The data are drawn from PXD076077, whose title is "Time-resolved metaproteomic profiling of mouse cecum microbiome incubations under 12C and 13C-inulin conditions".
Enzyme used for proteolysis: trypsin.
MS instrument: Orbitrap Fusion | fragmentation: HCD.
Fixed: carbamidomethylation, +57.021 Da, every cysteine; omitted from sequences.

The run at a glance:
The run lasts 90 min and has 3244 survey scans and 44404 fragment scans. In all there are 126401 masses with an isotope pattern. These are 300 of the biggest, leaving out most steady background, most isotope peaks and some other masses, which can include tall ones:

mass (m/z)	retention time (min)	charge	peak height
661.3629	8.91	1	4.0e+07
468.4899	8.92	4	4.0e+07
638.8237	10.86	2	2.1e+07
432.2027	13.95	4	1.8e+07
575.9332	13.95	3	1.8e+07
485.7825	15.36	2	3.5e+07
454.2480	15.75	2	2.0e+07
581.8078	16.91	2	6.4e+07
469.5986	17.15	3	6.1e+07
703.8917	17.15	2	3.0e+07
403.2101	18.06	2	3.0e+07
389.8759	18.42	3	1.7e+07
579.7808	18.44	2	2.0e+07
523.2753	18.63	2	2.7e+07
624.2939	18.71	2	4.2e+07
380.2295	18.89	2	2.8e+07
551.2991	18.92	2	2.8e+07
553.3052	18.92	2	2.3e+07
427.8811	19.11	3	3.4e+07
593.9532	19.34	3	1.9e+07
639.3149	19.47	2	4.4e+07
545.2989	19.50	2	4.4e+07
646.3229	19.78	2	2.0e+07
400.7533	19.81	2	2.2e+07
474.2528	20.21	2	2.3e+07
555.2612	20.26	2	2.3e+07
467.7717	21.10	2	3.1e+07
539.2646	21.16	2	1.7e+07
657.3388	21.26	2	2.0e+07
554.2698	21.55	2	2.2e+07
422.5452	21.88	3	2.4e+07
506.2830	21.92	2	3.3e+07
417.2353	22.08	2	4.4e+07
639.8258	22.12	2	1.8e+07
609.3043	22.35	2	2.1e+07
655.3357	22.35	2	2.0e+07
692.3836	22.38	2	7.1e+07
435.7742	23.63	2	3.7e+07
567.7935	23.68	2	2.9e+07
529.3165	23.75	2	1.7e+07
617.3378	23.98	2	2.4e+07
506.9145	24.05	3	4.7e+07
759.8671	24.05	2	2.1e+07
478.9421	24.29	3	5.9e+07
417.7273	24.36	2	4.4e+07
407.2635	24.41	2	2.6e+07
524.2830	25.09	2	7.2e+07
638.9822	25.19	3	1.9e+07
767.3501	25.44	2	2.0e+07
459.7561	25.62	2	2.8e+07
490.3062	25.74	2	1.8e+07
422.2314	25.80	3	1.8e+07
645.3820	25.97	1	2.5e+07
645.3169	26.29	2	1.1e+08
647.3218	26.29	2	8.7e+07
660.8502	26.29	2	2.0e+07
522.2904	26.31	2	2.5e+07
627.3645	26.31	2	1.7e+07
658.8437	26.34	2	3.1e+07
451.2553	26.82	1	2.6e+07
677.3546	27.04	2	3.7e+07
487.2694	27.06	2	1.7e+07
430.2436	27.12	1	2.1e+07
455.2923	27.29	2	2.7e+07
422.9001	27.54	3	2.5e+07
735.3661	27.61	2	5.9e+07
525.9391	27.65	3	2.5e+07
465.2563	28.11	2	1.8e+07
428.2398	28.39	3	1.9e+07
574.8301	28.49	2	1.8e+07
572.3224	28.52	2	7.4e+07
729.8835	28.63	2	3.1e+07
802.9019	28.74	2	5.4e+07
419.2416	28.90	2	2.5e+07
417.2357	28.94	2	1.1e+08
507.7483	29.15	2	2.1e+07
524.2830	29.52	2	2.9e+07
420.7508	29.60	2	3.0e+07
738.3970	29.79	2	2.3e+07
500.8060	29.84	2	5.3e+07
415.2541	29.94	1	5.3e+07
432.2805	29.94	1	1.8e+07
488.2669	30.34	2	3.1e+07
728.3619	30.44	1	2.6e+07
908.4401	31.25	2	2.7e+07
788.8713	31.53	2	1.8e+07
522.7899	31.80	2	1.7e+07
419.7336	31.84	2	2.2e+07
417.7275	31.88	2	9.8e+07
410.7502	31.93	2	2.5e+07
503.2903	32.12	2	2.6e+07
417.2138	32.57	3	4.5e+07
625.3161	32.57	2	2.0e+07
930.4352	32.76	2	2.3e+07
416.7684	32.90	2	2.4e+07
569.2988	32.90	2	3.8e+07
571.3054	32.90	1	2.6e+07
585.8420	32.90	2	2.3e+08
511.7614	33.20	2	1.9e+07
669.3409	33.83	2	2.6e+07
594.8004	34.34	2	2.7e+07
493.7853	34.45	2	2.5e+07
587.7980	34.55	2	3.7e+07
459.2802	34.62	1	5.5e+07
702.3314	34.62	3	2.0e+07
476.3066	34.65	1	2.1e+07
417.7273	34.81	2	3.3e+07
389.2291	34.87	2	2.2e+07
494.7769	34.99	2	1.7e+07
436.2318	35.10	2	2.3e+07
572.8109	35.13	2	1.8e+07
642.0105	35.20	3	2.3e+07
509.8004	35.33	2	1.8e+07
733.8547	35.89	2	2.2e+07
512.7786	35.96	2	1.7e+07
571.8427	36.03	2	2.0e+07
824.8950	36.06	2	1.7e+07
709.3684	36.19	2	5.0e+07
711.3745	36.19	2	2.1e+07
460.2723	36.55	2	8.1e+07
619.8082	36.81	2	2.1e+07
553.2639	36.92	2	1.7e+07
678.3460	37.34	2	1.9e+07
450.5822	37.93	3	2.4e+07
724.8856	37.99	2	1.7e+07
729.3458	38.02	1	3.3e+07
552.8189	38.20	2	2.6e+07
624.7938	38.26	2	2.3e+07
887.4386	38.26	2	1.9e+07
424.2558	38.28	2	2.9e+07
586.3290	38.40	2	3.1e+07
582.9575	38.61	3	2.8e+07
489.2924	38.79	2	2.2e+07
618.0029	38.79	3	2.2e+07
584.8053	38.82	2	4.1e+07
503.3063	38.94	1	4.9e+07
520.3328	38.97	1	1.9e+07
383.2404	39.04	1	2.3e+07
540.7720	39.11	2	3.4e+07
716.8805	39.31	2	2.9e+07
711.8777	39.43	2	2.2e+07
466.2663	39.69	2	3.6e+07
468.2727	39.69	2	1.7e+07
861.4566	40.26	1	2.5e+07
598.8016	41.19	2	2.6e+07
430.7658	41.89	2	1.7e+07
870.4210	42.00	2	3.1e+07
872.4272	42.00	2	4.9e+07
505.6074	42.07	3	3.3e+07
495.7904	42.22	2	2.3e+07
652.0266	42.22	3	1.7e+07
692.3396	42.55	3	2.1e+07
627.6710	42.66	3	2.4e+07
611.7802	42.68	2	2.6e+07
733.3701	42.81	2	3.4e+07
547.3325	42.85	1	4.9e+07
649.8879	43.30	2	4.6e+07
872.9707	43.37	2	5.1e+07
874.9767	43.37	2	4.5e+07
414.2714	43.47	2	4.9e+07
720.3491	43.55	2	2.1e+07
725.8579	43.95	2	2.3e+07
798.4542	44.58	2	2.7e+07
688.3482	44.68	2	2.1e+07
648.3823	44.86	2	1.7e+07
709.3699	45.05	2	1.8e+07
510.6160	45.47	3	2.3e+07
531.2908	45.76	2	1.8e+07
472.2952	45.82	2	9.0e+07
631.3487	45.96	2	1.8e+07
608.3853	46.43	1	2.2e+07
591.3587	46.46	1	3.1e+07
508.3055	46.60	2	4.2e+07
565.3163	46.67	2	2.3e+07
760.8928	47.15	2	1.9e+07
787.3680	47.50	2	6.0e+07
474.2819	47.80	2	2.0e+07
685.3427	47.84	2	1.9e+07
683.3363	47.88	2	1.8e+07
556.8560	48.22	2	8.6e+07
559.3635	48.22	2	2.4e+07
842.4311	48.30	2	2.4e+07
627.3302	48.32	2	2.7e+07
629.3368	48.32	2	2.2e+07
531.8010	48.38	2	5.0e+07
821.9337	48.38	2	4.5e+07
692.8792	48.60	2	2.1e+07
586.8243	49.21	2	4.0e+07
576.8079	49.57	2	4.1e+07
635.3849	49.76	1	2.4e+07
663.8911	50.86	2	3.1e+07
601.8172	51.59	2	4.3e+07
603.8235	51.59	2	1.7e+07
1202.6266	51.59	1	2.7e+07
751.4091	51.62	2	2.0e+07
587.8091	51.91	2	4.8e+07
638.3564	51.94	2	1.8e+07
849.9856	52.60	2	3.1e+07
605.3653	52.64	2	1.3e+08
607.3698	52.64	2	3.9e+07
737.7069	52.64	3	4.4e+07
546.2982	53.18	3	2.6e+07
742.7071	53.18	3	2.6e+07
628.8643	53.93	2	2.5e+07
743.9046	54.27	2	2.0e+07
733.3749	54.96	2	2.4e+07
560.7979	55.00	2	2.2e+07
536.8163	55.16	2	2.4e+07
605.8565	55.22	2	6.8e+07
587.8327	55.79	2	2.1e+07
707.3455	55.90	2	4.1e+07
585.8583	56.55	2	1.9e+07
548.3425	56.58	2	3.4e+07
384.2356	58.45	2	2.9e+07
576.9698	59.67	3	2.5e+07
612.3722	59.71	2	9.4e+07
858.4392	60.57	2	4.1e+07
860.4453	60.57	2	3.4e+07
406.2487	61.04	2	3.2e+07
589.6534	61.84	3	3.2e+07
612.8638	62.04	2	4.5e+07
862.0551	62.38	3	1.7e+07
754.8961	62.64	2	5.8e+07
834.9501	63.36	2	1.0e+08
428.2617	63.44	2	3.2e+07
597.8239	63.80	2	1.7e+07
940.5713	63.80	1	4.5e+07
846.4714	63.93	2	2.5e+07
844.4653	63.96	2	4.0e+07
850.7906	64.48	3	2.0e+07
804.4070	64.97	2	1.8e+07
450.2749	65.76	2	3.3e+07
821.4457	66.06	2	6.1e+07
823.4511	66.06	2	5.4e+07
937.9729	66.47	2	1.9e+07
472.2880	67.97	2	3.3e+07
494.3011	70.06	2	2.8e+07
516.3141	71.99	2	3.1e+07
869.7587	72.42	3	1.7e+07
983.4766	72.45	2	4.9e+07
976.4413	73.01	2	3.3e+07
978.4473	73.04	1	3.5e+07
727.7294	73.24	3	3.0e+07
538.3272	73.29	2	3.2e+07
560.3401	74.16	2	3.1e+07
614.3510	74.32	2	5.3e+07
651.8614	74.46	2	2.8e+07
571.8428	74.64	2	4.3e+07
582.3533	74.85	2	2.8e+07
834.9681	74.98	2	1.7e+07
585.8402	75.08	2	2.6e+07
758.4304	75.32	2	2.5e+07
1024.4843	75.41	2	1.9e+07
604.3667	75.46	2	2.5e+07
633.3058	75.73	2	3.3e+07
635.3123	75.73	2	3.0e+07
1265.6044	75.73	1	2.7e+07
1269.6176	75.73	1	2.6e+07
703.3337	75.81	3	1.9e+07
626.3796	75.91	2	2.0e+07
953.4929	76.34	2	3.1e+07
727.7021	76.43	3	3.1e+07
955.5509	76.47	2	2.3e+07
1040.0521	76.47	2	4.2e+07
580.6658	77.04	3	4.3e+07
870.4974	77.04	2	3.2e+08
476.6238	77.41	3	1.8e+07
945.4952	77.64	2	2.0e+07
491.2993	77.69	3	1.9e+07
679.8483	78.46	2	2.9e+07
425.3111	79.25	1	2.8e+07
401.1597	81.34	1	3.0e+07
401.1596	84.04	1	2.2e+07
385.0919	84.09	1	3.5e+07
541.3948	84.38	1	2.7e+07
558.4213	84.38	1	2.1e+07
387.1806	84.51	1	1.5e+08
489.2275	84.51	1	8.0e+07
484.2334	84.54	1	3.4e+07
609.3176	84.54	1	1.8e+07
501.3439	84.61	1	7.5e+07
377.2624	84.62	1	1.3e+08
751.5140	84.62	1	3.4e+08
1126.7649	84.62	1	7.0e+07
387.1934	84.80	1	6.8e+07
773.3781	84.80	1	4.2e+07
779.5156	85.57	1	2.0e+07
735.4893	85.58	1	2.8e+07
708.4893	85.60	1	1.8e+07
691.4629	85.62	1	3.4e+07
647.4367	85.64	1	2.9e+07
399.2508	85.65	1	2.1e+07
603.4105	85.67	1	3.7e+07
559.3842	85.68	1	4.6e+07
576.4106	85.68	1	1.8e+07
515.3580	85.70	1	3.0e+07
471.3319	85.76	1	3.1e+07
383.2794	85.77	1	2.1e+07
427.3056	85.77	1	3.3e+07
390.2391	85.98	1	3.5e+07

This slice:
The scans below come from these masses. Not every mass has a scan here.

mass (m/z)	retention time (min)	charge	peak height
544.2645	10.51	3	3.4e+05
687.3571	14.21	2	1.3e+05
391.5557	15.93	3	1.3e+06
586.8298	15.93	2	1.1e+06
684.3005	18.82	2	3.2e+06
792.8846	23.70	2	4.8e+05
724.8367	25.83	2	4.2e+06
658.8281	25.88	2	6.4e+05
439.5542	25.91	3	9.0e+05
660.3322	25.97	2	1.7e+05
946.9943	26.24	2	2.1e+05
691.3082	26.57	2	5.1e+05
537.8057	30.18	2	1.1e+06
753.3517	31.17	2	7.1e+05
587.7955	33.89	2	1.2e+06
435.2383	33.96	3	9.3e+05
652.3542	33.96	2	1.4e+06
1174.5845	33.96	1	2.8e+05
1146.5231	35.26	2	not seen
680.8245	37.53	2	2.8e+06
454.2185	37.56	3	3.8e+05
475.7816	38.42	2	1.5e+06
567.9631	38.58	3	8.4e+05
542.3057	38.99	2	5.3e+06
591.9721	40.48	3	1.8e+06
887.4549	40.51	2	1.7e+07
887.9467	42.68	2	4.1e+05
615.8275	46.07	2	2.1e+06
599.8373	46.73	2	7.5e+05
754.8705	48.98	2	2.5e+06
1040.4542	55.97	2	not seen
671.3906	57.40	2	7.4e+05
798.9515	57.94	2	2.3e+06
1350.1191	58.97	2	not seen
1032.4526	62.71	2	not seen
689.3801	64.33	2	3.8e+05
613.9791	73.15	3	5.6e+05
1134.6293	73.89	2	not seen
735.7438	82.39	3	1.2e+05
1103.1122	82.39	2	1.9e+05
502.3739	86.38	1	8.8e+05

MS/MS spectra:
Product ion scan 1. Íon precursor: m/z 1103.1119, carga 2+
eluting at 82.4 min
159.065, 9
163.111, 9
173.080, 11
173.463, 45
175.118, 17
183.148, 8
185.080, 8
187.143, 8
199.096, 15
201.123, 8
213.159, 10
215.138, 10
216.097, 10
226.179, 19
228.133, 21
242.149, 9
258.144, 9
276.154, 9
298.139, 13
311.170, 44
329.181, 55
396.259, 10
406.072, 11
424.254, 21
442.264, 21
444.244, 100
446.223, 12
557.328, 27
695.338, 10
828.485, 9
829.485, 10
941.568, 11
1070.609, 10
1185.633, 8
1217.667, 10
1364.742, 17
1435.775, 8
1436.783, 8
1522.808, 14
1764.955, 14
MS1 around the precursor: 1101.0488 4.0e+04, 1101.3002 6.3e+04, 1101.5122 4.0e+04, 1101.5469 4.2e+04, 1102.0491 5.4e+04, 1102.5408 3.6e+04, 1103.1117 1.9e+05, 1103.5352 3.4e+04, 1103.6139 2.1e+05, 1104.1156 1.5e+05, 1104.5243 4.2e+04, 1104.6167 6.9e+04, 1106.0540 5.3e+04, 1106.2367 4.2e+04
Peaks accounted for: {"y2 +EK": 276.15, "y4 +PA": 444.24, "y5 +I": 557.33, "y8 +TGI": 828.49, "y9 +L": 941.57, "y10 +E": 1070.61, "y11 +F": 1217.67, "y12 +F": 1364.74, "y13 +A": 1435.78, "y14 +S": 1522.81, "b2 +IN": 228.13, "b3 +T": 329.18, "b4 +I": 442.26, "y2-18": 258.14, "b3-18": 311.17, "b4-18": 424.25, "TI-28 internal": 187.14, "TI internal": 215.14, "NT internal": 216.10, "LQ internal": 242.15, "PAE internal": 298.14, "y13 13C": 1436.78}
Likeliest peptide: INTILQSAFFELTGIIPAEK
Posterior probability: 99%

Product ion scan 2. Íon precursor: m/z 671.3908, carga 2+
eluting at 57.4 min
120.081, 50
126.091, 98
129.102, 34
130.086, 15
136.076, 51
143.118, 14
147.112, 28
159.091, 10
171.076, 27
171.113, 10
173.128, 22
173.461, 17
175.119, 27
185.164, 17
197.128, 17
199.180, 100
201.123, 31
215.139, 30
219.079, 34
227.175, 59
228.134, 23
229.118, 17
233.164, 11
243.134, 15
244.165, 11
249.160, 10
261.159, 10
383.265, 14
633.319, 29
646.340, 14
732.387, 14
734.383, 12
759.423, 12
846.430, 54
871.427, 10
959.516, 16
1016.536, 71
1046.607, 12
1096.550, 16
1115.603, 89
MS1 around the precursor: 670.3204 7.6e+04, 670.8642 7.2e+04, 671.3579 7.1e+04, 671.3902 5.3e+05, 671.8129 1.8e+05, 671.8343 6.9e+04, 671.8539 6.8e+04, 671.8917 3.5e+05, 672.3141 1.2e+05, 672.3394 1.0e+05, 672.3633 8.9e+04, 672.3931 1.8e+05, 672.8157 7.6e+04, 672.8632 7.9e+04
Peaks accounted for: {"y1 +R": 175.12, "y5": 633.32, "y6 +V": 732.39, "y7 +N": 846.43, "y8 +I": 959.52, "y9 +G": 1016.54, "y10 +V": 1115.60, "b2 +II": 227.18, "b4 +VG": 383.27, "a2": 199.18, "GI-28 internal": 143.12, "GI internal": 171.11, "EL-28 internal": 215.14, "IN internal": 228.13, "EL internal": 243.13}
Likeliest peptide: IIVGINVSELER
Posterior probability: 99%

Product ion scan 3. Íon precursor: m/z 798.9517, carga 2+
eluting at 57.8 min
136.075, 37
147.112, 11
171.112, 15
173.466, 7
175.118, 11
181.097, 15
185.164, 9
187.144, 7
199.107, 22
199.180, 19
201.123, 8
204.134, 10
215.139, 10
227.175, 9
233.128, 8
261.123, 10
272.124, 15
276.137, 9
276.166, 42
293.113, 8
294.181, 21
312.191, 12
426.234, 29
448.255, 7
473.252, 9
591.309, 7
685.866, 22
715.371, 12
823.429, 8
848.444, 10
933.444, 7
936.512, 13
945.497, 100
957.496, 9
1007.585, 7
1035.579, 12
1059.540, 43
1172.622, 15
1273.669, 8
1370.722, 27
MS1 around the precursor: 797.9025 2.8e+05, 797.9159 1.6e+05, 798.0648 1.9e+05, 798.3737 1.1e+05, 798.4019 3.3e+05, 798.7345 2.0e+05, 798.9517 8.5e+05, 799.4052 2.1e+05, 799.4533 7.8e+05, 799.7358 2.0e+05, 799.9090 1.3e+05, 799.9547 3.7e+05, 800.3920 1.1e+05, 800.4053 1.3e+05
Peaks accounted for: {"y1 +R": 175.12, "y2 +T": 276.17, "y5 +VTD": 591.31, "y8 +GSI": 848.44, "y9 +P": 945.50, "y9^2": 473.25, "y10 +N": 1059.54, "y11 +L": 1172.62, "y12 +T": 1273.67, "y13 +P": 1370.72, "y13^2": 685.87, "b2 +IL": 227.18, "a2": 199.18, "PT-28 internal": 171.11, "PT-18 internal": 181.10, "TL-28 internal": 187.14, "PT internal": 199.11, "SI internal": 201.12, "TL internal": 215.14, "LPT-18 internal": 294.18, "LPT internal": 312.19, "PTLN internal": 426.23}
Likeliest peptide: ILPTLNPGSIVTDTR
Posterior probability: 99%

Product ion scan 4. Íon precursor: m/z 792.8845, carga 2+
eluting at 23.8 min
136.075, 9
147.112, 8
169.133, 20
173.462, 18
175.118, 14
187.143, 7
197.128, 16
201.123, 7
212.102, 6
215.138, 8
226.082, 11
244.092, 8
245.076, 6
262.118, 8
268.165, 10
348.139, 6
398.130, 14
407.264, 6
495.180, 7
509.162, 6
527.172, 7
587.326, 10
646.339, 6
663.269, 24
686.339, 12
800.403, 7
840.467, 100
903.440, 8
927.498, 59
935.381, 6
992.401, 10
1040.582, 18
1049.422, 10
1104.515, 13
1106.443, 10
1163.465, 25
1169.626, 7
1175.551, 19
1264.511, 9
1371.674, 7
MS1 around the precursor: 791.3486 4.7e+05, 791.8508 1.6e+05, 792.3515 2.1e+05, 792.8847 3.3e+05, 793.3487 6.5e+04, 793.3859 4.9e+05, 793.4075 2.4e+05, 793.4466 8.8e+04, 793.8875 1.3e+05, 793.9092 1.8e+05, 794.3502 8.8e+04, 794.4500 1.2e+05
Peaks accounted for: {"y1 +R": 175.12, "y5": 587.33, "y8 +PGV": 840.47, "y9 +S": 927.50, "y10 +L": 1040.58, "y11 +E": 1169.63, "b2 +EN": 244.09, "b2-18": 226.08, "b4-18": 398.13, "b5-18": 527.17, "LS internal": 201.12, "DE internal": 245.08}
Likeliest peptide: ENGDELSPGVNQAVR
Posterior probability: 99%

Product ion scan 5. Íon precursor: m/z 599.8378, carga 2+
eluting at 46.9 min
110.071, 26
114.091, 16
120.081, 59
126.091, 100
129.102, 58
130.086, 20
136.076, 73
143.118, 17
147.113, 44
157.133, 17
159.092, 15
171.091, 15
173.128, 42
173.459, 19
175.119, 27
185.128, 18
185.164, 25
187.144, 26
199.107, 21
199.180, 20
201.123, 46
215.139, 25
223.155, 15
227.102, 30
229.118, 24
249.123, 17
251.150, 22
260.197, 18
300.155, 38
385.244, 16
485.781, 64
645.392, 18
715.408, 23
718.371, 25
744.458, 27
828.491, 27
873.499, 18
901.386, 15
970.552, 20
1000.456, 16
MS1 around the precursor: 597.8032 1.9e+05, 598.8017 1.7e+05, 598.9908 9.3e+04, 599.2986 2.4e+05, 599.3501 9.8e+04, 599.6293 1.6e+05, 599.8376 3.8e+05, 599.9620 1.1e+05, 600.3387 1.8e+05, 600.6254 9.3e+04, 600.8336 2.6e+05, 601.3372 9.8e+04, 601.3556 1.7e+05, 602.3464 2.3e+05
Peaks accounted for: {"y1 +K": 147.11, "y6": 645.39, "y7 +V": 744.46, "y8 +E": 873.50, "y9 +P": 970.55, "y9^2": 485.78, "b2 +ID": 229.12, "y1-18": 129.10, "y1-17": 130.09, "a2": 201.12}
Likeliest peptide: IDPEVLNSLAK
Posterior probability: 99%

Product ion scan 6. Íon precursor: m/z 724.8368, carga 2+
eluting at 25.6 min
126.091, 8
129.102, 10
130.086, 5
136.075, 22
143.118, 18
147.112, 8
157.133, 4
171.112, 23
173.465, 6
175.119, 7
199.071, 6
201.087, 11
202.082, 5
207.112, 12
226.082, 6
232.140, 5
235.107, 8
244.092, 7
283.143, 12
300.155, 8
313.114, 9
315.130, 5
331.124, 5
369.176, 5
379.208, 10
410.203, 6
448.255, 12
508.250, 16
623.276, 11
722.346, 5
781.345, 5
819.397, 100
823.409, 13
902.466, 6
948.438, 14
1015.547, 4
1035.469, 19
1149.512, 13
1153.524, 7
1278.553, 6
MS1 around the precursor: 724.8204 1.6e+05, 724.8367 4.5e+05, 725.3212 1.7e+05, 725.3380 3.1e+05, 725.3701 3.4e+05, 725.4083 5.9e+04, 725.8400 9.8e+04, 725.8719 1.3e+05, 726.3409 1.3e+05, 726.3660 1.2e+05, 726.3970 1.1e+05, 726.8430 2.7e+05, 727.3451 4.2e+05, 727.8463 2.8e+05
Peaks accounted for: {"y1 +R": 175.12, "y2 +G": 232.14, "y3 +F": 379.21, "y4 +E": 508.25, "y5 +D": 623.28, "y6 +V": 722.35, "y7 +P": 819.40, "y7^2": 410.20, "y8 +E": 948.44, "y9 +S": 1035.47, "y10 +N": 1149.51, "y11 +E": 1278.55, "b2 +VA": 171.11, "b3 +E": 300.16, "a2": 143.12, "AE internal": 201.09, "NS internal": 202.08, "EN-18 internal": 226.08, "EN internal": 244.09, "ENS-18 internal": 313.11, "AEN internal": 315.13, "ENS internal": 331.12}
Likeliest peptide: VAENSEPVDEFGR
Posterior probability: 99%

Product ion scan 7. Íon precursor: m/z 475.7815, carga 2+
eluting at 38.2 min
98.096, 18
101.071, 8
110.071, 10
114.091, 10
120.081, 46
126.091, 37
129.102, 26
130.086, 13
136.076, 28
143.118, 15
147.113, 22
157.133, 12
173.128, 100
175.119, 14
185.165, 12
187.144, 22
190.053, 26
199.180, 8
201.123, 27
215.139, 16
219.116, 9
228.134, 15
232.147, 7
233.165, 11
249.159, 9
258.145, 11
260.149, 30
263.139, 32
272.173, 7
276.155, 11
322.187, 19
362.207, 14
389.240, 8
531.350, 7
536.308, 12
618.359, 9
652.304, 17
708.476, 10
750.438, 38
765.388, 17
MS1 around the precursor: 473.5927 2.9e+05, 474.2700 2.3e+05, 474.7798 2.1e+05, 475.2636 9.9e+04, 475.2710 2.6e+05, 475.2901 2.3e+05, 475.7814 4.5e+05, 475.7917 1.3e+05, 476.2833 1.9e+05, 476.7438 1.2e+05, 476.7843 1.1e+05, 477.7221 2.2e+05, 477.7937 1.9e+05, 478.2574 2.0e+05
Peaks accounted for: {"y1 +K": 147.11, "y2 +E": 276.16, "y3 +L": 389.24, "y4 +F": 536.31, "y6 +TL": 750.44, "b2 +LS": 201.12, "y1-18": 129.10, "y1-17": 130.09, "y2-18": 258.15, "a2": 173.13, "TL-28 internal": 187.14, "TL internal": 215.14, "TLF internal": 362.21, "imm(F)": 120.08}
Likeliest peptide: LSTLFLEK
Posterior probability: 90%

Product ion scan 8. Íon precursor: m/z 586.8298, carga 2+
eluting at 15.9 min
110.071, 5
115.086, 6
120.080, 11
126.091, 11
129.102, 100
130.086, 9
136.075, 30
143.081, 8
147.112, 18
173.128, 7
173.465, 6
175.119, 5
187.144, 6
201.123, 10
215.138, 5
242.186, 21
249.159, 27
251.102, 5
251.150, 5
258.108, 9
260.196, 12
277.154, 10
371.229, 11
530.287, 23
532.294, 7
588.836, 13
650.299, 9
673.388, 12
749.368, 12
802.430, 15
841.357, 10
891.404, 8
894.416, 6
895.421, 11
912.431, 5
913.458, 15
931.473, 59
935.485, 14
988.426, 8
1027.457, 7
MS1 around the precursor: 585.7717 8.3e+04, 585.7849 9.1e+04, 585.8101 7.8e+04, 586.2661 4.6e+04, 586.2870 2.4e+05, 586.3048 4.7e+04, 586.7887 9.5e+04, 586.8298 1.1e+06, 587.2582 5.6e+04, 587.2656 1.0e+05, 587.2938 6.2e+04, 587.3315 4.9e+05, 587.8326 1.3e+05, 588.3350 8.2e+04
Peaks accounted for: {"y1 +K": 147.11, "y2 +I": 260.20, "y6": 673.39, "y7 +E": 802.43, "y8 +E": 931.47, "y9^2 +K": 530.29, "b2 +LK": 242.19, "b3 +E": 371.23, "b8": 913.46, "y1-18": 129.10, "y1-17": 130.09}
Likeliest peptide: LKEEGLNEIK
Posterior probability: 95%

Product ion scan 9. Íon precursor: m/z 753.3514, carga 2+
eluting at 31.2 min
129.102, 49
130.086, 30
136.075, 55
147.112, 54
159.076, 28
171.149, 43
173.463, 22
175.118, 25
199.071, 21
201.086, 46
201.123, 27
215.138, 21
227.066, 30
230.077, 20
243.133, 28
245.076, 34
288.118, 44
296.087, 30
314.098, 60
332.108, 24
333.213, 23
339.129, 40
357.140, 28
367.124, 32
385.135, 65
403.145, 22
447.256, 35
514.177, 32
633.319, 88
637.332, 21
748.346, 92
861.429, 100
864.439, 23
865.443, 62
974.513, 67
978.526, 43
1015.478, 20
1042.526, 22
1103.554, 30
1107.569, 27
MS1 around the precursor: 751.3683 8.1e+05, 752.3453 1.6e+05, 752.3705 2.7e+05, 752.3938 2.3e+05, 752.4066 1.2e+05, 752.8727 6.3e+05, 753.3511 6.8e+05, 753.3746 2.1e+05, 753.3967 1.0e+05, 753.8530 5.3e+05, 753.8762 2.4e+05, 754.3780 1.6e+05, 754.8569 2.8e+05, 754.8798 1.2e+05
Peaks accounted for: {"y1 +K": 147.11, "y3 +SV": 333.21, "y4 +N": 447.26, "y6 +GE": 633.32, "y7 +D": 748.35, "y8 +L": 861.43, "y9 +L": 974.51, "y10 +E": 1103.55, "b2 +ED": 245.08, "b3 +S": 332.11, "b4 +A": 403.15, "y1-18": 129.10, "y1-17": 130.09, "b2-18": 227.07, "b3-18": 314.10, "b4-18": 385.14, "b5-18": 514.18, "SA internal": 159.08, "AE internal": 201.09, "EL-28 internal": 215.14, "EL internal": 243.13, "SAE internal": 288.12}
Likeliest peptide: EDSAELLDGENSVK
Posterior probability: 99%

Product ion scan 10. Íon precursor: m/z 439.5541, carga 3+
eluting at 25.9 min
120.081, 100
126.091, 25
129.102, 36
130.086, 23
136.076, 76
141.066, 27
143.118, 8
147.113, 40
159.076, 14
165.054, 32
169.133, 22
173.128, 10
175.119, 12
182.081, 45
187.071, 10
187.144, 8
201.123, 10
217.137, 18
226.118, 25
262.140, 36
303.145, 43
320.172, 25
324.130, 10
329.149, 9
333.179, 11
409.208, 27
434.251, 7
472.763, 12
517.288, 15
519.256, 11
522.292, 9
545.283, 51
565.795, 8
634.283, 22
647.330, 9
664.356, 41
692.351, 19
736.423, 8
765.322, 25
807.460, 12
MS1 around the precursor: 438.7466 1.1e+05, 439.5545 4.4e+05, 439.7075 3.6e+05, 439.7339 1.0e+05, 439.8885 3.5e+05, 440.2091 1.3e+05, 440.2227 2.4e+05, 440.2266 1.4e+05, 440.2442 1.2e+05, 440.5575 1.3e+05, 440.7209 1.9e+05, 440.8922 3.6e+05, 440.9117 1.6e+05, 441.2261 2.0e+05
Peaks accounted for: {"y1 +K": 147.11, "y2 +D": 262.14, "y3 +F": 409.21, "y4 +I": 522.29, "y6 +TL": 736.42, "y7 +A": 807.46, "y8^2 +H": 472.76, "y10^2 +GE": 565.80, "b2 +AD": 187.07, "y1-18": 129.10, "y1-17": 130.09, "b10-18^2": 519.26, "a2": 159.08, "GEH internal": 324.13, "imm(F)": 120.08}
Likeliest peptide: ADGEHATLIFDK
Posterior probability: 99%

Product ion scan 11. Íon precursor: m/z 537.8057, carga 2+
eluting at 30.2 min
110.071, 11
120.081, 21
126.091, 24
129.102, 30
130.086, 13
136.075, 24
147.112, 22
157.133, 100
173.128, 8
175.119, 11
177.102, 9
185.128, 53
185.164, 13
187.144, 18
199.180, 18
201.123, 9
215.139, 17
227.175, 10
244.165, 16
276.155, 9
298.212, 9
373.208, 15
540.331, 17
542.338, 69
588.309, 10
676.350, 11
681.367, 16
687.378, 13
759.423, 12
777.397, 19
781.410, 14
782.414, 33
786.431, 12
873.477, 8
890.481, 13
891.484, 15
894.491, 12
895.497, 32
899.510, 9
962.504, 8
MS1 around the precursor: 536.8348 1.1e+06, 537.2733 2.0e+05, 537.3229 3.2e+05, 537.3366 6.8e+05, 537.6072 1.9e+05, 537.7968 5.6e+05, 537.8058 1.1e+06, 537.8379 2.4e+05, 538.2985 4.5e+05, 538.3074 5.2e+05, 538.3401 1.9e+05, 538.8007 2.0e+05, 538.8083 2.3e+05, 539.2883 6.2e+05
Peaks accounted for: {"y1 +K": 147.11, "y2 +E": 276.16, "y6": 676.35, "y7 +T": 777.40, "y8 +L": 890.48, "b2 +AL": 185.13, "b3 +L": 298.21, "y1-18": 129.10, "y1-17": 130.09, "a2": 157.13}
Likeliest peptide: ALLTADTIEK
Posterior probability: 99%

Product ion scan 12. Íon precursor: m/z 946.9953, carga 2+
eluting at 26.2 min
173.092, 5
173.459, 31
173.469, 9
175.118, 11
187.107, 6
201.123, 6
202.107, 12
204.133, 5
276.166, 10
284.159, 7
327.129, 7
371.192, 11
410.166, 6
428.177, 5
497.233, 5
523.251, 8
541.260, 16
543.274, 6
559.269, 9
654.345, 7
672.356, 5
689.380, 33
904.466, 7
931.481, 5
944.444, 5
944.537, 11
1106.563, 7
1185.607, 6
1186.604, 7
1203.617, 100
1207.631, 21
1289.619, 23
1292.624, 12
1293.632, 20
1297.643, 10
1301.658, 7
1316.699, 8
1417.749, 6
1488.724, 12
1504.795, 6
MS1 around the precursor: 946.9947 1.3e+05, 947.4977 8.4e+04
Peaks accounted for: {"y7": 689.38, "y9 +SQ": 904.47, "y11 +TT": 1106.56, "y12 +P": 1203.62, "y13 +L": 1316.70, "y14 +T": 1417.75, "y15 +S": 1504.80, "b2 +LS": 201.12, "b13": 1301.66, "y12-18": 1185.61, "b3-18": 284.16, "b4-18": 371.19, "b6-18": 559.27, "b7-18": 672.36, "PSTGTV internal": 543.27, "y12-18 13C": 1186.60}
Likeliest peptide: LSTSSTLPTTSQPSTGTVK
Posterior probability: 99%

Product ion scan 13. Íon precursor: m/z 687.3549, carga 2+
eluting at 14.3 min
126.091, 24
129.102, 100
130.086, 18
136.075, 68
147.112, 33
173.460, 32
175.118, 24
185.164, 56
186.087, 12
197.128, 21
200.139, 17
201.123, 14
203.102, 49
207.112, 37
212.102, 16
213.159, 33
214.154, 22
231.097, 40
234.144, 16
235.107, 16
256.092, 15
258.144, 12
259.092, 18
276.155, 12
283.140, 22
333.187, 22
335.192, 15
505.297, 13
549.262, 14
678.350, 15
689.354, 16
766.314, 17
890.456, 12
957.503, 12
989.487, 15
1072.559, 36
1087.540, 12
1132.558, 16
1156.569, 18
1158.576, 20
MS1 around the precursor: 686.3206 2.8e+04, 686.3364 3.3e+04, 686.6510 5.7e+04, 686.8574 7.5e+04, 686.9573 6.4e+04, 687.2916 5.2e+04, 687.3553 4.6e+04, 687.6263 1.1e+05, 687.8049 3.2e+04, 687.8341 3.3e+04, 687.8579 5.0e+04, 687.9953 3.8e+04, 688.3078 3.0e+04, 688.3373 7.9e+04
Peaks accounted for: {"y1 +K": 147.11, "y2 +S": 234.14, "y3 +T": 335.19, "y5 +GL": 505.30, "y8 +EQQ": 890.46, "y11 +GAN": 1132.56, "y1-18": 129.10, "y1-17": 130.09, "a2": 214.15, "precursor-18^2": 678.35}
Likeliest peptide: QLGANEQQGLTSK
Posterior probability: 99%

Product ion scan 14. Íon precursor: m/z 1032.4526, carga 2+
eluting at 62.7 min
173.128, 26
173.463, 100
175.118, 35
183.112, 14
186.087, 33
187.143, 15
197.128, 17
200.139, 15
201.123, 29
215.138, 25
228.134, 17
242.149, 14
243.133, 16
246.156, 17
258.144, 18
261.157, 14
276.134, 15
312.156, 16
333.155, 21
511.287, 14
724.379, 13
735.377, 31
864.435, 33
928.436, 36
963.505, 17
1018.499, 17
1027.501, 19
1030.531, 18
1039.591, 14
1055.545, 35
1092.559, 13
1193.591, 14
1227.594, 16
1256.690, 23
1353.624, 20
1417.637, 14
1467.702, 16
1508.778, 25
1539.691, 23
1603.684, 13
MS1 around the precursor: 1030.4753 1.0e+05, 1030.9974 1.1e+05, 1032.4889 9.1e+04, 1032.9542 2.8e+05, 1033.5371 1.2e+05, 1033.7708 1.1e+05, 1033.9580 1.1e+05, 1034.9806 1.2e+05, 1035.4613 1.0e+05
Peaks accounted for: {"y1 +R": 175.12, "y2 +A": 246.16, "y6": 724.38, "y8 +GM[+15.9949]": 928.44, "y9 +V": 1027.50, "y14": 1603.68, "b2 +AN": 186.09, "b3 +F": 333.16, "y8-64": 864.44, "y9-64": 963.51, "y11-64": 1193.59, "y12-64": 1353.62, "y14-64": 1539.69}
Likeliest peptide: ANFQGECTEVGM[+15.9949]YLAMAR
Posterior probability: 95%

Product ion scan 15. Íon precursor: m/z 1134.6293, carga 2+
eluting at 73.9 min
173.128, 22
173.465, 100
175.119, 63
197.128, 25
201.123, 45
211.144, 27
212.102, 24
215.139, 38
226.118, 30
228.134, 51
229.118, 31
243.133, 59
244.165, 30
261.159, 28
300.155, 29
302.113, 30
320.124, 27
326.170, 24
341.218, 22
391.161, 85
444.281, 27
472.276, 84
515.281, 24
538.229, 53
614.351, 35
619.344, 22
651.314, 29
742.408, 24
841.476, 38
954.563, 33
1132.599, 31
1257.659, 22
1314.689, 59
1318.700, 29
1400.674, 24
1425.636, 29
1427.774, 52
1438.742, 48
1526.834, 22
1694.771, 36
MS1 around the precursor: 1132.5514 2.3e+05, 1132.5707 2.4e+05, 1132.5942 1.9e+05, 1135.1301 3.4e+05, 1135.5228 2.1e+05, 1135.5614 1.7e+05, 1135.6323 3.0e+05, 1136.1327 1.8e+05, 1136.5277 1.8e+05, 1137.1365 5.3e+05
Peaks accounted for: {"y4": 472.28, "y5 +F": 619.34, "y11": 1257.66, "y12 +G": 1314.69, "y13 +I": 1427.77, "y14 +V": 1526.83, "b5": 515.28, "b6 +V": 614.35, "b7 +Q": 742.41, "b8 +V": 841.48, "b9 +I": 954.56, "GEI internal": 300.16, "PLD internal": 326.17, "IVQ internal": 341.22}
Likeliest peptide: SKGEIVQVIGPVVDVEFPLDK
Posterior probability: 90%

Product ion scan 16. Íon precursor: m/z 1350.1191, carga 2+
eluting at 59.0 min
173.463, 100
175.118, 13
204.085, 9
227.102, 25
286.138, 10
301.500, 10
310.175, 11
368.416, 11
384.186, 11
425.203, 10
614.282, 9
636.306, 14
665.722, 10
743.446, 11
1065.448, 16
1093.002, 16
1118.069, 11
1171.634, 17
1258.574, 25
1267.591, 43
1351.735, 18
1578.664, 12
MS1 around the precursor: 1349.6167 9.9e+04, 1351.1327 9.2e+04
Peaks accounted for: no ion series assigned
Likeliest peptide: none found

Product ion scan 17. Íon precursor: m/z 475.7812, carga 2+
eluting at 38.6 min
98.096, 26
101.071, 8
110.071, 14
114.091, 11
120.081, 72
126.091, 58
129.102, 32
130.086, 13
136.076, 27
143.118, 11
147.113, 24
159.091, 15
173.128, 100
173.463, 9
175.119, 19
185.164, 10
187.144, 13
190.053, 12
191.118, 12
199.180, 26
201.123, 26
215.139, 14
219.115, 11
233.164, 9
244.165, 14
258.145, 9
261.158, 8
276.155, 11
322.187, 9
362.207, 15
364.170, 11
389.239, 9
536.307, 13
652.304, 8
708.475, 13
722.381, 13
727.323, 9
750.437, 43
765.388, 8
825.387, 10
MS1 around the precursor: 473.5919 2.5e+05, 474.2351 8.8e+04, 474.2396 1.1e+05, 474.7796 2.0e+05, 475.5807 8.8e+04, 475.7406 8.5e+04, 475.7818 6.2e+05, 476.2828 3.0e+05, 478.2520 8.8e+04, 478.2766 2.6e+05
The same precursor as scan 7 and at about the same time. The peaks in common include scan 7's b2, y1, y2, y3, y4 and y6.
Peaks accounted for: {"y1 +K": 147.11, "y2 +E": 276.16, "y3 +L": 389.24, "y4 +F": 536.31, "y6 +TL": 750.44, "b2 +LS": 201.12, "y1-18": 129.10, "y1-17": 130.09, "y2-18": 258.15, "a2": 173.13, "TL-28 internal": 187.14, "TL internal": 215.14, "LF-28 internal": 233.16, "LF internal": 261.16, "TLF internal": 362.21, "imm(F)": 120.08}
Likeliest peptide: LSTLFLEK
Posterior probability: 90%

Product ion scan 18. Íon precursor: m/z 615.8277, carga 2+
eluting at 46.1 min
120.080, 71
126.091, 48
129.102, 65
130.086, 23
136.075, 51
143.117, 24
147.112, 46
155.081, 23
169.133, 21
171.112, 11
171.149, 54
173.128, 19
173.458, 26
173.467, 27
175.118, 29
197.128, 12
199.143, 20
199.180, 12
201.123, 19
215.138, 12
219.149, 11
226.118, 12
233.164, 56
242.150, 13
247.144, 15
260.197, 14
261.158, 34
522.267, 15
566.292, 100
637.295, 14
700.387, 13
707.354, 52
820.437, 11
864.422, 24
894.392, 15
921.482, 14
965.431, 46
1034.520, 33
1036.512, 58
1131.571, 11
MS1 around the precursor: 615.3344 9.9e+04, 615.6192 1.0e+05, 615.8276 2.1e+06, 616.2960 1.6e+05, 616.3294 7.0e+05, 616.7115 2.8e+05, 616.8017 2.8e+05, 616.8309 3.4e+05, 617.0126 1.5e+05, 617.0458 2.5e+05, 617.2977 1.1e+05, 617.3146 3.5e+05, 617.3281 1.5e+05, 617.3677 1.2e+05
Peaks accounted for: {"y1 +K": 147.11, "y2 +N": 261.16, "y4 +NF": 522.27, "y5 +D": 637.30, "y7 +NL": 864.42, "y9 +GL": 1034.52, "y10 +P": 1131.57, "y10^2": 566.29, "b2 +VP": 197.13, "y1-18": 129.10, "y1-17": 130.09, "a2": 169.13, "imm(F)": 120.08}
Likeliest peptide: VPGLNLDNFNK
Posterior probability: 99%

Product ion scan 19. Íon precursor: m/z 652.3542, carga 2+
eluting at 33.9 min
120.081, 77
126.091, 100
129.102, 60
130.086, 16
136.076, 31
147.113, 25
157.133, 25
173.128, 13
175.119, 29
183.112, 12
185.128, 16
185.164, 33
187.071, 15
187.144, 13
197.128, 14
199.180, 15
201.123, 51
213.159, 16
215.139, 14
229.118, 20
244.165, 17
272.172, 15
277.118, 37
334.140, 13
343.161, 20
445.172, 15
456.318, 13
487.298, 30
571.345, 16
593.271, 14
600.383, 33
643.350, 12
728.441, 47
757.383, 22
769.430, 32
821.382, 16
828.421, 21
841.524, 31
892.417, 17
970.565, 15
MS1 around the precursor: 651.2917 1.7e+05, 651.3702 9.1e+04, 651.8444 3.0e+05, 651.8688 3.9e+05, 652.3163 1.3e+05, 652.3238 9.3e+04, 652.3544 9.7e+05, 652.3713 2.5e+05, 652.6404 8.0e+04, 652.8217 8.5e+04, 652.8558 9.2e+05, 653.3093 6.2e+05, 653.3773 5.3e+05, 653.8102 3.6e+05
Peaks accounted for: {"y1 +K": 147.11, "y2 +P": 244.17, "y4 +SR": 487.30, "y5 +L": 600.38, "y6 +Q": 728.44, "y7 +L": 841.52, "y8 +E": 970.57, "b2 +EG": 187.07, "b3 +F": 334.14, "y1-18": 129.10, "y1-17": 130.09, "b4-18": 445.17, "precursor-18^2": 643.35, "imm(F)": 120.08}
Likeliest peptide: EGFELQLSRPK
Posterior probability: 99%
Another precursor seems to contribute: DLNAADIEAAM[+15.9949]R (2+), giving y1 175.12, b2 229.12, b3 343.16, y5 593.27, y7 821.38, y8 892.42

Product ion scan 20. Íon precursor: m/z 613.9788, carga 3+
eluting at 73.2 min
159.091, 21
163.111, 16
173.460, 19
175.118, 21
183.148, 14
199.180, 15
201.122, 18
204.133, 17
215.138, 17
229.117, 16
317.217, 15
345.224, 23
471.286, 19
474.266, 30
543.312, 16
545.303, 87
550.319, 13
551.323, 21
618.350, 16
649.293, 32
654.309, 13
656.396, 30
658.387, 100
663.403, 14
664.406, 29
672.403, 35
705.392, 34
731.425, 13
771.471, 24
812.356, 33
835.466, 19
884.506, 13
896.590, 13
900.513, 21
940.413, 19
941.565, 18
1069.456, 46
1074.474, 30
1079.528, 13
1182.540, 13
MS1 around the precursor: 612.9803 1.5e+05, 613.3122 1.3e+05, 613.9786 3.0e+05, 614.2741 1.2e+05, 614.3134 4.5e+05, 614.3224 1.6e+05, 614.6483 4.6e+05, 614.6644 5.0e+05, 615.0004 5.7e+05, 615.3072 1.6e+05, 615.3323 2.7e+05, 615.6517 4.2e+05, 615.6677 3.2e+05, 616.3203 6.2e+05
Peaks accounted for: {"y1 +R": 175.12, "y3 +LG": 345.22, "y4 +E": 474.27, "y5 +A": 545.30, "y6 +I": 658.39, "y7 +I": 771.47, "y8 +E": 900.51, "b5": 649.29, "b6 +Y": 812.36, "b7 +Q": 940.41, "b8 +E": 1069.46, "b9 +I": 1182.54}
Likeliest peptide: SREEFYQEIIAELGR
Posterior probability: 99%

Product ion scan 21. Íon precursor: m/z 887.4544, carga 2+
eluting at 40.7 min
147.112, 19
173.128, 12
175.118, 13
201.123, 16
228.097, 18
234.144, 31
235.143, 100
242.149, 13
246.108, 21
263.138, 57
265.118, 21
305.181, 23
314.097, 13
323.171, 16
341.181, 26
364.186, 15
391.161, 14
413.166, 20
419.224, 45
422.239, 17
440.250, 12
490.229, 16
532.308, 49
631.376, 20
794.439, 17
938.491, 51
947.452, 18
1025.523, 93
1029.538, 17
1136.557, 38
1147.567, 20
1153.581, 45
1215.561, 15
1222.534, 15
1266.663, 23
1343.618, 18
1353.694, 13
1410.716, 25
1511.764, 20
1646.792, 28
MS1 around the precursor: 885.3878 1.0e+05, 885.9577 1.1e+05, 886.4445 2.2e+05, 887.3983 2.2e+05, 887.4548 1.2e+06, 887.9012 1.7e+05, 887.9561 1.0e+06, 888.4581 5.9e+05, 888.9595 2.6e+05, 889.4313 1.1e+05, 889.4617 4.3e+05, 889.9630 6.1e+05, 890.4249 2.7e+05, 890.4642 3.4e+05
Peaks accounted for: {"y1 +K": 147.11, "y2 +S": 234.14, "y3 +A": 305.18, "y4 +N": 419.22, "y5 +L": 532.31, "y6 +V": 631.38, "y7 +Y": 794.44, "y9 +GS": 938.49, "y10 +S": 1025.52, "y11 +Q": 1153.58, "y12 +L": 1266.66, "y13 +S": 1353.69, "y14 +G": 1410.72, "y15 +T": 1511.76, "b2 +VY": 263.14, "b3 +T": 364.19, "y11-17": 1136.56, "b5-18": 490.23, "a2": 235.14, "SL-28 internal": 173.13, "SL internal": 201.12, "TGS-18 internal": 228.10, "LQ internal": 242.15, "TGS internal": 246.11, "YT internal": 265.12}
Likeliest peptide: VYTGSLQSGSYVLNASK
Posterior probability: 99%

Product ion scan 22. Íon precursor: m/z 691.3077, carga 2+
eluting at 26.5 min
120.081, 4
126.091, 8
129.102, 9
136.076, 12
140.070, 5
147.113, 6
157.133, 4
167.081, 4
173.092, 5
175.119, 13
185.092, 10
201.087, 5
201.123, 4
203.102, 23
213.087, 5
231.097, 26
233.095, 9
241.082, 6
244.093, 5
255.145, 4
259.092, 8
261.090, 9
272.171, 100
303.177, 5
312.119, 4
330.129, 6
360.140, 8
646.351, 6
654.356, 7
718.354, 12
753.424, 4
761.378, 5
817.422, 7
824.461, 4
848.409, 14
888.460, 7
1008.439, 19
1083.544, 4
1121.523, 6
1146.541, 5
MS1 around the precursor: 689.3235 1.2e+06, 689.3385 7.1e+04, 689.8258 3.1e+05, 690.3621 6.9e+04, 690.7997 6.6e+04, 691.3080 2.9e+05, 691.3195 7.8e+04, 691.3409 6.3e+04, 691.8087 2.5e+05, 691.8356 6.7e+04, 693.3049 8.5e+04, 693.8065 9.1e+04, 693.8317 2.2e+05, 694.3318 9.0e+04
Peaks accounted for: {"y1 +R": 175.12, "y2 +Q": 303.18, "y5 +TVE[+14.0157]": 646.35, "y6 +D": 761.38, "y7 +S": 848.41, "y8 +C": 1008.44, "y9 +I": 1121.52, "b2 +EM": 261.09, "a2": 233.10}
Likeliest peptide: EMICSDTVE[+14.0157]QR
Posterior probability: 85%
Other candidates: anything else, 15%

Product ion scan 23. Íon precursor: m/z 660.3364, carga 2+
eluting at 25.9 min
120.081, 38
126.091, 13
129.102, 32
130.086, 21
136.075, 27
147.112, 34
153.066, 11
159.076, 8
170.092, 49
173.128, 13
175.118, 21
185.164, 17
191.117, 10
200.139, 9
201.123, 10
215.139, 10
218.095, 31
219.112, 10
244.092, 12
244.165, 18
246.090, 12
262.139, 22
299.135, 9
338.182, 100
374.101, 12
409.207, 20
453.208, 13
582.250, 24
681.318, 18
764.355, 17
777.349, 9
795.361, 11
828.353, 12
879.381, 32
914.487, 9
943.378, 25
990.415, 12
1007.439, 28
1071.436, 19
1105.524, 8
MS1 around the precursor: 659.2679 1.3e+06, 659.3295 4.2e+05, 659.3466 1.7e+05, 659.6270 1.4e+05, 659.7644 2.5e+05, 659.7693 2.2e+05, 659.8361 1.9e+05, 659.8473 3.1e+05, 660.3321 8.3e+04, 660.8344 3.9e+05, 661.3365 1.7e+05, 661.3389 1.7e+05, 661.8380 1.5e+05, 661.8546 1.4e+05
Peaks accounted for: {"y1 +K": 147.11, "y2 +D": 262.14, "y3 +F": 409.21, "b3 +ADG": 244.09, "b8": 795.36, "y1-18": 129.10, "y1-17": 130.09, "b8-18": 777.35, "a2": 159.08, "imm(F)": 120.08}
Likeliest peptide: ADGEHATLIFDK at M+3
Posterior probability: 70%
Other candidates: anything else, 30%

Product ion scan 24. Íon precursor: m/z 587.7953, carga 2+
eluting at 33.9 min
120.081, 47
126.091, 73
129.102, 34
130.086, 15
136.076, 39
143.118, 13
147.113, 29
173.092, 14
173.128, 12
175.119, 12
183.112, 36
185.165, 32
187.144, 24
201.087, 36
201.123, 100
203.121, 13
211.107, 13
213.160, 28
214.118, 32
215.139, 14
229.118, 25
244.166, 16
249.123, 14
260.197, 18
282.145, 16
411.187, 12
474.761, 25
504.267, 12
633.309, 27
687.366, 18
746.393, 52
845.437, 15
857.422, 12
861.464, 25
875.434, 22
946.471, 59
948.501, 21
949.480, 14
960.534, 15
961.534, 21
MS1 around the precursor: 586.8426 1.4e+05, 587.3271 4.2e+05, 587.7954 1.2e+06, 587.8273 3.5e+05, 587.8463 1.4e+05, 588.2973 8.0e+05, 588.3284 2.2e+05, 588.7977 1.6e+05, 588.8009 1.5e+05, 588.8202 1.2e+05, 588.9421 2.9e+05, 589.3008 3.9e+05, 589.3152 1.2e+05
Peaks accounted for: {"y1 +K": 147.11, "y2 +I": 260.20, "y4 +DE": 504.27, "y5 +E": 633.31, "y6 +L": 746.39, "y7 +E": 875.43, "y8 +A": 946.47, "b2 +EV": 229.12, "y1-18": 129.10, "y1-17": 130.09, "y7-18": 857.42, "b2-18": 211.11, "b3-18": 282.15, "b4-18": 411.19, "a2": 201.12}
Likeliest peptide: EVAELEDEIK
Posterior probability: 99%

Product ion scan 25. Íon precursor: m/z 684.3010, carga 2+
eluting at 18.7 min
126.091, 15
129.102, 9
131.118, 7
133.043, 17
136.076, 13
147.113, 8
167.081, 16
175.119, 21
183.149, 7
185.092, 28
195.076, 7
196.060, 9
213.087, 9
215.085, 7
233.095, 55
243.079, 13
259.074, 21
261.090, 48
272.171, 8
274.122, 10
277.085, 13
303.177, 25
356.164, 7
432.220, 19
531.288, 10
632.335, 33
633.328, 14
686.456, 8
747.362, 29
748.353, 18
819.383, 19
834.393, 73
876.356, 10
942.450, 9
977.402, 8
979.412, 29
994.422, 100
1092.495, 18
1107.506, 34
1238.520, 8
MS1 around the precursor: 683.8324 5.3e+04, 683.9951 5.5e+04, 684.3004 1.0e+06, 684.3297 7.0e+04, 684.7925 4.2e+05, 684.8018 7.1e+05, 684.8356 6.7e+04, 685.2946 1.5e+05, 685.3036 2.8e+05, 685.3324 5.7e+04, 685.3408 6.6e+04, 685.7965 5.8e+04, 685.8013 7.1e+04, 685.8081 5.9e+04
Compared with scan 22, this peptide measures about 14.01 Da lighter. Recurring here: scan 22's b2, y1 and y2. Moved by the same mass: that scan's y5 to 632.34, y6 to 747.36, y7 to 834.39, y8 to 994.42, y9 to 1107.51.
Peaks accounted for: {"y1 +R": 175.12, "y2 +Q": 303.18, "y3 +E": 432.22, "y4 +V": 531.29, "y5 +T": 632.34, "y6 +D": 747.36, "y7 +S": 834.39, "y8 +C": 994.42, "y9 +I": 1107.51, "b2 +EM": 261.09, "y8-17": 977.40, "b2-18": 243.08, "b3-18": 356.16, "a2": 233.10, "IC internal": 274.12, "imm(C(cam))": 133.04}
Likeliest peptide: EMICSDTVEQR
Posterior probability: 99%

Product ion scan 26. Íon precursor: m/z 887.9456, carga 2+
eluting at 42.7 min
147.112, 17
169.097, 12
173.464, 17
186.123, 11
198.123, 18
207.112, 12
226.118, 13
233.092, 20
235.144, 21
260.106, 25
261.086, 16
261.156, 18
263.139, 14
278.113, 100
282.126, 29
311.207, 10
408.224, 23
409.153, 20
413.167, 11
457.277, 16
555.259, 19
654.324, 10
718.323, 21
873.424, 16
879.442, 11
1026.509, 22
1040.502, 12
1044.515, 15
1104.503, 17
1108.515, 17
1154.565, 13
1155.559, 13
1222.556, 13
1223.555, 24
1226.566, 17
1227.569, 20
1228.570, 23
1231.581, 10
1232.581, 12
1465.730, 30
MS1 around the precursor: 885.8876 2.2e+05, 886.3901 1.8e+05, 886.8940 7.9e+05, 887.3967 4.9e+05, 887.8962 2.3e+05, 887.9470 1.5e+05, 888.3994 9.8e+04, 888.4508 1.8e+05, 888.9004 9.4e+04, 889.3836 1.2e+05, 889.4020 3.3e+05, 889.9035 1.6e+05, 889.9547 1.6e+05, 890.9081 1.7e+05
Peaks accounted for: {"y1 +K": 147.11, "y10": 1026.51, "y11 +Q": 1154.57, "b2 +VY": 263.14, "a2": 235.14, "precursor-17^2": 879.44, "y11 13C": 1155.56}
Likeliest peptide: VYTGSLQSGSYVLN[+0.9840]ASK
Posterior probability: 45%
Other candidates: anything else, 55%

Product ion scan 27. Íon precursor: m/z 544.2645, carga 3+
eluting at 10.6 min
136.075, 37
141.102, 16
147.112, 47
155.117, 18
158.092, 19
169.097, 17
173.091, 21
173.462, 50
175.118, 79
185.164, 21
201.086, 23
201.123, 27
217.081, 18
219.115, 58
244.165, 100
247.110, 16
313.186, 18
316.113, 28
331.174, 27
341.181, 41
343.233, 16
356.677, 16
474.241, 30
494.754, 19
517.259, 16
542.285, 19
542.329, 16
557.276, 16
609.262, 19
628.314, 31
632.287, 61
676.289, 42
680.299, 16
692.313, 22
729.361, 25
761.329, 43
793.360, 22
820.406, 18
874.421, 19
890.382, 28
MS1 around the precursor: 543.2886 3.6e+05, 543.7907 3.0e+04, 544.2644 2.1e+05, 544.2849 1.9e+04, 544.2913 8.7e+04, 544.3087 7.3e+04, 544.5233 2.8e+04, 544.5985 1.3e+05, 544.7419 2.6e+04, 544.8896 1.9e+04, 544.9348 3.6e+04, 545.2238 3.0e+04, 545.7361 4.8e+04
Peaks accounted for: {"y1 +R": 175.12, "y6": 692.31, "y7 +T": 793.36, "b2 +M[+15.9949]V": 247.11, "b4 +VQ": 474.24, "y1-17": 158.09, "y5-64": 557.28, "y6-64": 628.31, "y7-64": 729.36, "b7-18": 820.41, "a2": 219.12}
Likeliest peptide: M[+15.9949]VVQHNLTAM[+15.9949]NANR
Posterior probability: 85%
Other candidates: M[+15.9949]VVQHNLTAMNSNR, 5%
Different peptides fit this precursor.

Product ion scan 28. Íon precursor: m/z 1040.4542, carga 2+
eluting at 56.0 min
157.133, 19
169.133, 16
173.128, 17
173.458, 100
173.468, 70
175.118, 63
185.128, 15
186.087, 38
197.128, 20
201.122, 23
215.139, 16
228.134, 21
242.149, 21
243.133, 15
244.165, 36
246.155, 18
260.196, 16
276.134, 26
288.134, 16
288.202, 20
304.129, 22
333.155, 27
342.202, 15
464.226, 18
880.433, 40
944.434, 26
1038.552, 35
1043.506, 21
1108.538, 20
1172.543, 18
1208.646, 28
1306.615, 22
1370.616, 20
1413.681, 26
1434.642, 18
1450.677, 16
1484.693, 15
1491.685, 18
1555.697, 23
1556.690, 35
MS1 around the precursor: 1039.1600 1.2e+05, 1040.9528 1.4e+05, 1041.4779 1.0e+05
Compared with scan 14, this peptide measures about 16.00 Da heavier. Shared peaks include that scan's b2, b3, y1 and y2. Shifted by that mass: scan 14's y8 to 944.43, y9 to 1043.51.
Peaks accounted for: {"y1 +R": 175.12, "y2 +A": 246.16, "y4 +AM[+15.9949]": 464.23, "y8": 944.43, "y9 +V": 1043.51, "y10 +E": 1172.54, "b2 +AN": 186.09, "b3 +F": 333.16, "y8-64": 880.43, "y10-64": 1108.54, "VGM[+15.9949] internal": 304.13}
Likeliest peptide: ANFQGECTEVGM[+15.9949]YLAM[+15.9949]AR
Posterior probability: 90%

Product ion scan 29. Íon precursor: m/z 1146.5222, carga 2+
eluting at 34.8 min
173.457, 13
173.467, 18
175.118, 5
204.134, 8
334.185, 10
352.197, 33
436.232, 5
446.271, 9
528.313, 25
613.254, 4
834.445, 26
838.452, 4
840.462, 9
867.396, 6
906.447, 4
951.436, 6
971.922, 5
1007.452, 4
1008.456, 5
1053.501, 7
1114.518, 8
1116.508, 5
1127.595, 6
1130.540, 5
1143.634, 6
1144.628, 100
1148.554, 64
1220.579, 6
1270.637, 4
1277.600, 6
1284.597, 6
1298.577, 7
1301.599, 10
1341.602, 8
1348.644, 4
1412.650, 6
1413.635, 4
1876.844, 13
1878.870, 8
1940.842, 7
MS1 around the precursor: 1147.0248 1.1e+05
Peaks accounted for: {"y1 +R": 175.12, "y4 +TLG": 446.27, "y10": 1116.51, "y12 +PA": 1284.60, "y13 +G": 1341.60, "y14 +A": 1412.65, "y19": 1940.84, "b3 +TLH": 352.20, "b9": 951.44, "b10 +G": 1008.46, "y14-64": 1348.64, "y19-64": 1876.84, "b3-18": 334.19, "precursor-64^2": 1114.52}
Likeliest peptide: TLHPDNMAAGPASYGM[+15.9949]TDTLGR
Posterior probability: 90%

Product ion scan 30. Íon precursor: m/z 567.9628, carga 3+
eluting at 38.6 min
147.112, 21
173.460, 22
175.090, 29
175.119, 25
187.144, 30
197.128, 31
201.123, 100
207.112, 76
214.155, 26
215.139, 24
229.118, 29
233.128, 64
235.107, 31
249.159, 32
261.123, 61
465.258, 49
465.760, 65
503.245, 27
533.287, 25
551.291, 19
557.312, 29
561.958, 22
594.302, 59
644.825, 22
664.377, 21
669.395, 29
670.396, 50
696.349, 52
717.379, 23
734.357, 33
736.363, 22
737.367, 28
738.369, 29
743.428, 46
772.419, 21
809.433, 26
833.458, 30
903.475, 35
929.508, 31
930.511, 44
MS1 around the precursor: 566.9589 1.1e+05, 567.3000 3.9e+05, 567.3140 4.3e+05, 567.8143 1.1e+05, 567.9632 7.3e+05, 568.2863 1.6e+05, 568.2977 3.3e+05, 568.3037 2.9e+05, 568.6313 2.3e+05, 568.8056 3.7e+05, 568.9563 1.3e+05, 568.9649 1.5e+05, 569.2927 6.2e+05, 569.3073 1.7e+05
Peaks accounted for: {"y1 +R": 175.12, "y5": 533.29, "y6 +Y": 696.35, "y7 +I": 809.43, "y11^2": 594.30, "y12^2 +T": 644.83, "a2": 214.16, "precursor-18^3": 561.96}
Likeliest peptide: QIATTPSGHIYGMLGR
Posterior probability: 90%

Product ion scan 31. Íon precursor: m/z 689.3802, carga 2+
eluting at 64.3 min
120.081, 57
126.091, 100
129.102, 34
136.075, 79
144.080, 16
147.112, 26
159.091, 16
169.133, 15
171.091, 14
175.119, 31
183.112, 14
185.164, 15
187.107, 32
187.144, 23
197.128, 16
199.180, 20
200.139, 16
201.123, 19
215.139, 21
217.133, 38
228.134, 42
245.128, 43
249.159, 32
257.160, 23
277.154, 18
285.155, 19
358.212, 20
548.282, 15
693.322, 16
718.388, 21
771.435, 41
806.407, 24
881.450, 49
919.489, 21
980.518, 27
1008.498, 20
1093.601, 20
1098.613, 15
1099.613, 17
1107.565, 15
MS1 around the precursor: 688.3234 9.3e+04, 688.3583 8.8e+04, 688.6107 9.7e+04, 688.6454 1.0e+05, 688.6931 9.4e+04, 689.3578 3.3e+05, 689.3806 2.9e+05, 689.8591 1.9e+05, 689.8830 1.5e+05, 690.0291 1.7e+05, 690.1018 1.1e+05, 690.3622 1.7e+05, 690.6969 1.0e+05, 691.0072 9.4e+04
Peaks accounted for: {"y1 +R": 175.12, "y4 +PEF": 548.28, "y6 +GI": 718.39, "y7 +Y": 881.45, "y8 +V": 980.52, "y9 +L": 1093.60, "b4": 285.16, "a4": 257.16, "imm(F)": 120.08, "imm(Y)": 136.08}
Likeliest peptide: AGGVLVYGIPEFR
Posterior probability: 99%

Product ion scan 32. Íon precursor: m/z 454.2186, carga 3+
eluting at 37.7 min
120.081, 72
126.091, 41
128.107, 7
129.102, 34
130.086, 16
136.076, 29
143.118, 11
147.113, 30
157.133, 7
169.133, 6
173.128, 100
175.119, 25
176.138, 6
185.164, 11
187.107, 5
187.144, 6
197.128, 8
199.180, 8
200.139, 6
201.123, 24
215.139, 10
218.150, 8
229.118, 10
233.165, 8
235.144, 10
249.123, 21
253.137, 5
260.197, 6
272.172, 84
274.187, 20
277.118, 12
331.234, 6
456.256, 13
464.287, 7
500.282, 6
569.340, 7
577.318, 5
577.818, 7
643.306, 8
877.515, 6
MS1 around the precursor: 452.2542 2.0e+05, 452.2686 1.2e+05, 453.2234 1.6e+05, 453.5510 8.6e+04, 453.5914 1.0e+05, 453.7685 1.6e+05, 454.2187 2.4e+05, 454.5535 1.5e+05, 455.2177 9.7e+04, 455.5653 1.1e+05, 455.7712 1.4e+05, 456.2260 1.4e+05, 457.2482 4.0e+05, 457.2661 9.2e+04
Peaks accounted for: {"y1 +R": 175.12, "y2 +P": 272.17, "y4 +ID": 500.28}
Likeliest peptide: TEEEAVAMIDPR
Posterior probability: 90%

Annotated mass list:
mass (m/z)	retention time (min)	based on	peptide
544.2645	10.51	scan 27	M[+15.9949]VVQHNLTAM[+15.9949]NANR
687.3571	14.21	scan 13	QLGANEQQGLTSK
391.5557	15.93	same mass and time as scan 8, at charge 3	LKEEGLNEIK
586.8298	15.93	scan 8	LKEEGLNEIK
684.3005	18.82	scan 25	EMICSDTVEQR
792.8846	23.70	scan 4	ENGDELSPGVNQAVR
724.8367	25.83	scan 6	VAENSEPVDEFGR
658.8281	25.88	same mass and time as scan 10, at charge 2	ADGEHATLIFDK
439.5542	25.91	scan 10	ADGEHATLIFDK
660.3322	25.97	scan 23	ADGEHATLIFDK at M+3 (uncertain)
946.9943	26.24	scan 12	LSTSSTLPTTSQPSTGTVK
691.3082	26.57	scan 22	EMICSDTVE[+14.0157]QR
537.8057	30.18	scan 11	ALLTADTIEK
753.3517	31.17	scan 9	EDSAELLDGENSVK
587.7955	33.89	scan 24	EVAELEDEIK
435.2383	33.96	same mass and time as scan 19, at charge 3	EGFELQLSRPK
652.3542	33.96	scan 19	EGFELQLSRPK
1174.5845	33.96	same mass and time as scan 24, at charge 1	EVAELEDEIK
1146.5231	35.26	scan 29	TLHPDNMAAGPASYGM[+15.9949]TDTLGR
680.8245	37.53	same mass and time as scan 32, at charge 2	TEEEAVAMIDPR
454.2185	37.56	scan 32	TEEEAVAMIDPR
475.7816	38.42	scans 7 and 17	LSTLFLEK
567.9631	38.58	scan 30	QIATTPSGHIYGMLGR
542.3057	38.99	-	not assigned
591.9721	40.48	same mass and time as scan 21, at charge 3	VYTGSLQSGSYVLNASK
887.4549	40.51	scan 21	VYTGSLQSGSYVLNASK
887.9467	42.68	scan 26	VYTGSLQSGSYVLN[+0.9840]ASK (only a guess)
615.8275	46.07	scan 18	VPGLNLDNFNK
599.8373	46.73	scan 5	IDPEVLNSLAK
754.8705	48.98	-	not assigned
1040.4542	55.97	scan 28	ANFQGECTEVGM[+15.9949]YLAM[+15.9949]AR
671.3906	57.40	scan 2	IIVGINVSELER
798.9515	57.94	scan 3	ILPTLNPGSIVTDTR
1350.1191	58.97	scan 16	not assigned
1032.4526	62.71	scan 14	ANFQGECTEVGM[+15.9949]YLAMAR
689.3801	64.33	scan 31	AGGVLVYGIPEFR
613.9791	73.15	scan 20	SREEFYQEIIAELGR
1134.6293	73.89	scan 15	SKGEIVQVIGPVVDVEFPLDK
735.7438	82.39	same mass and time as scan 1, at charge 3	INTILQSAFFELTGIIPAEK
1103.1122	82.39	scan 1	INTILQSAFFELTGIIPAEK
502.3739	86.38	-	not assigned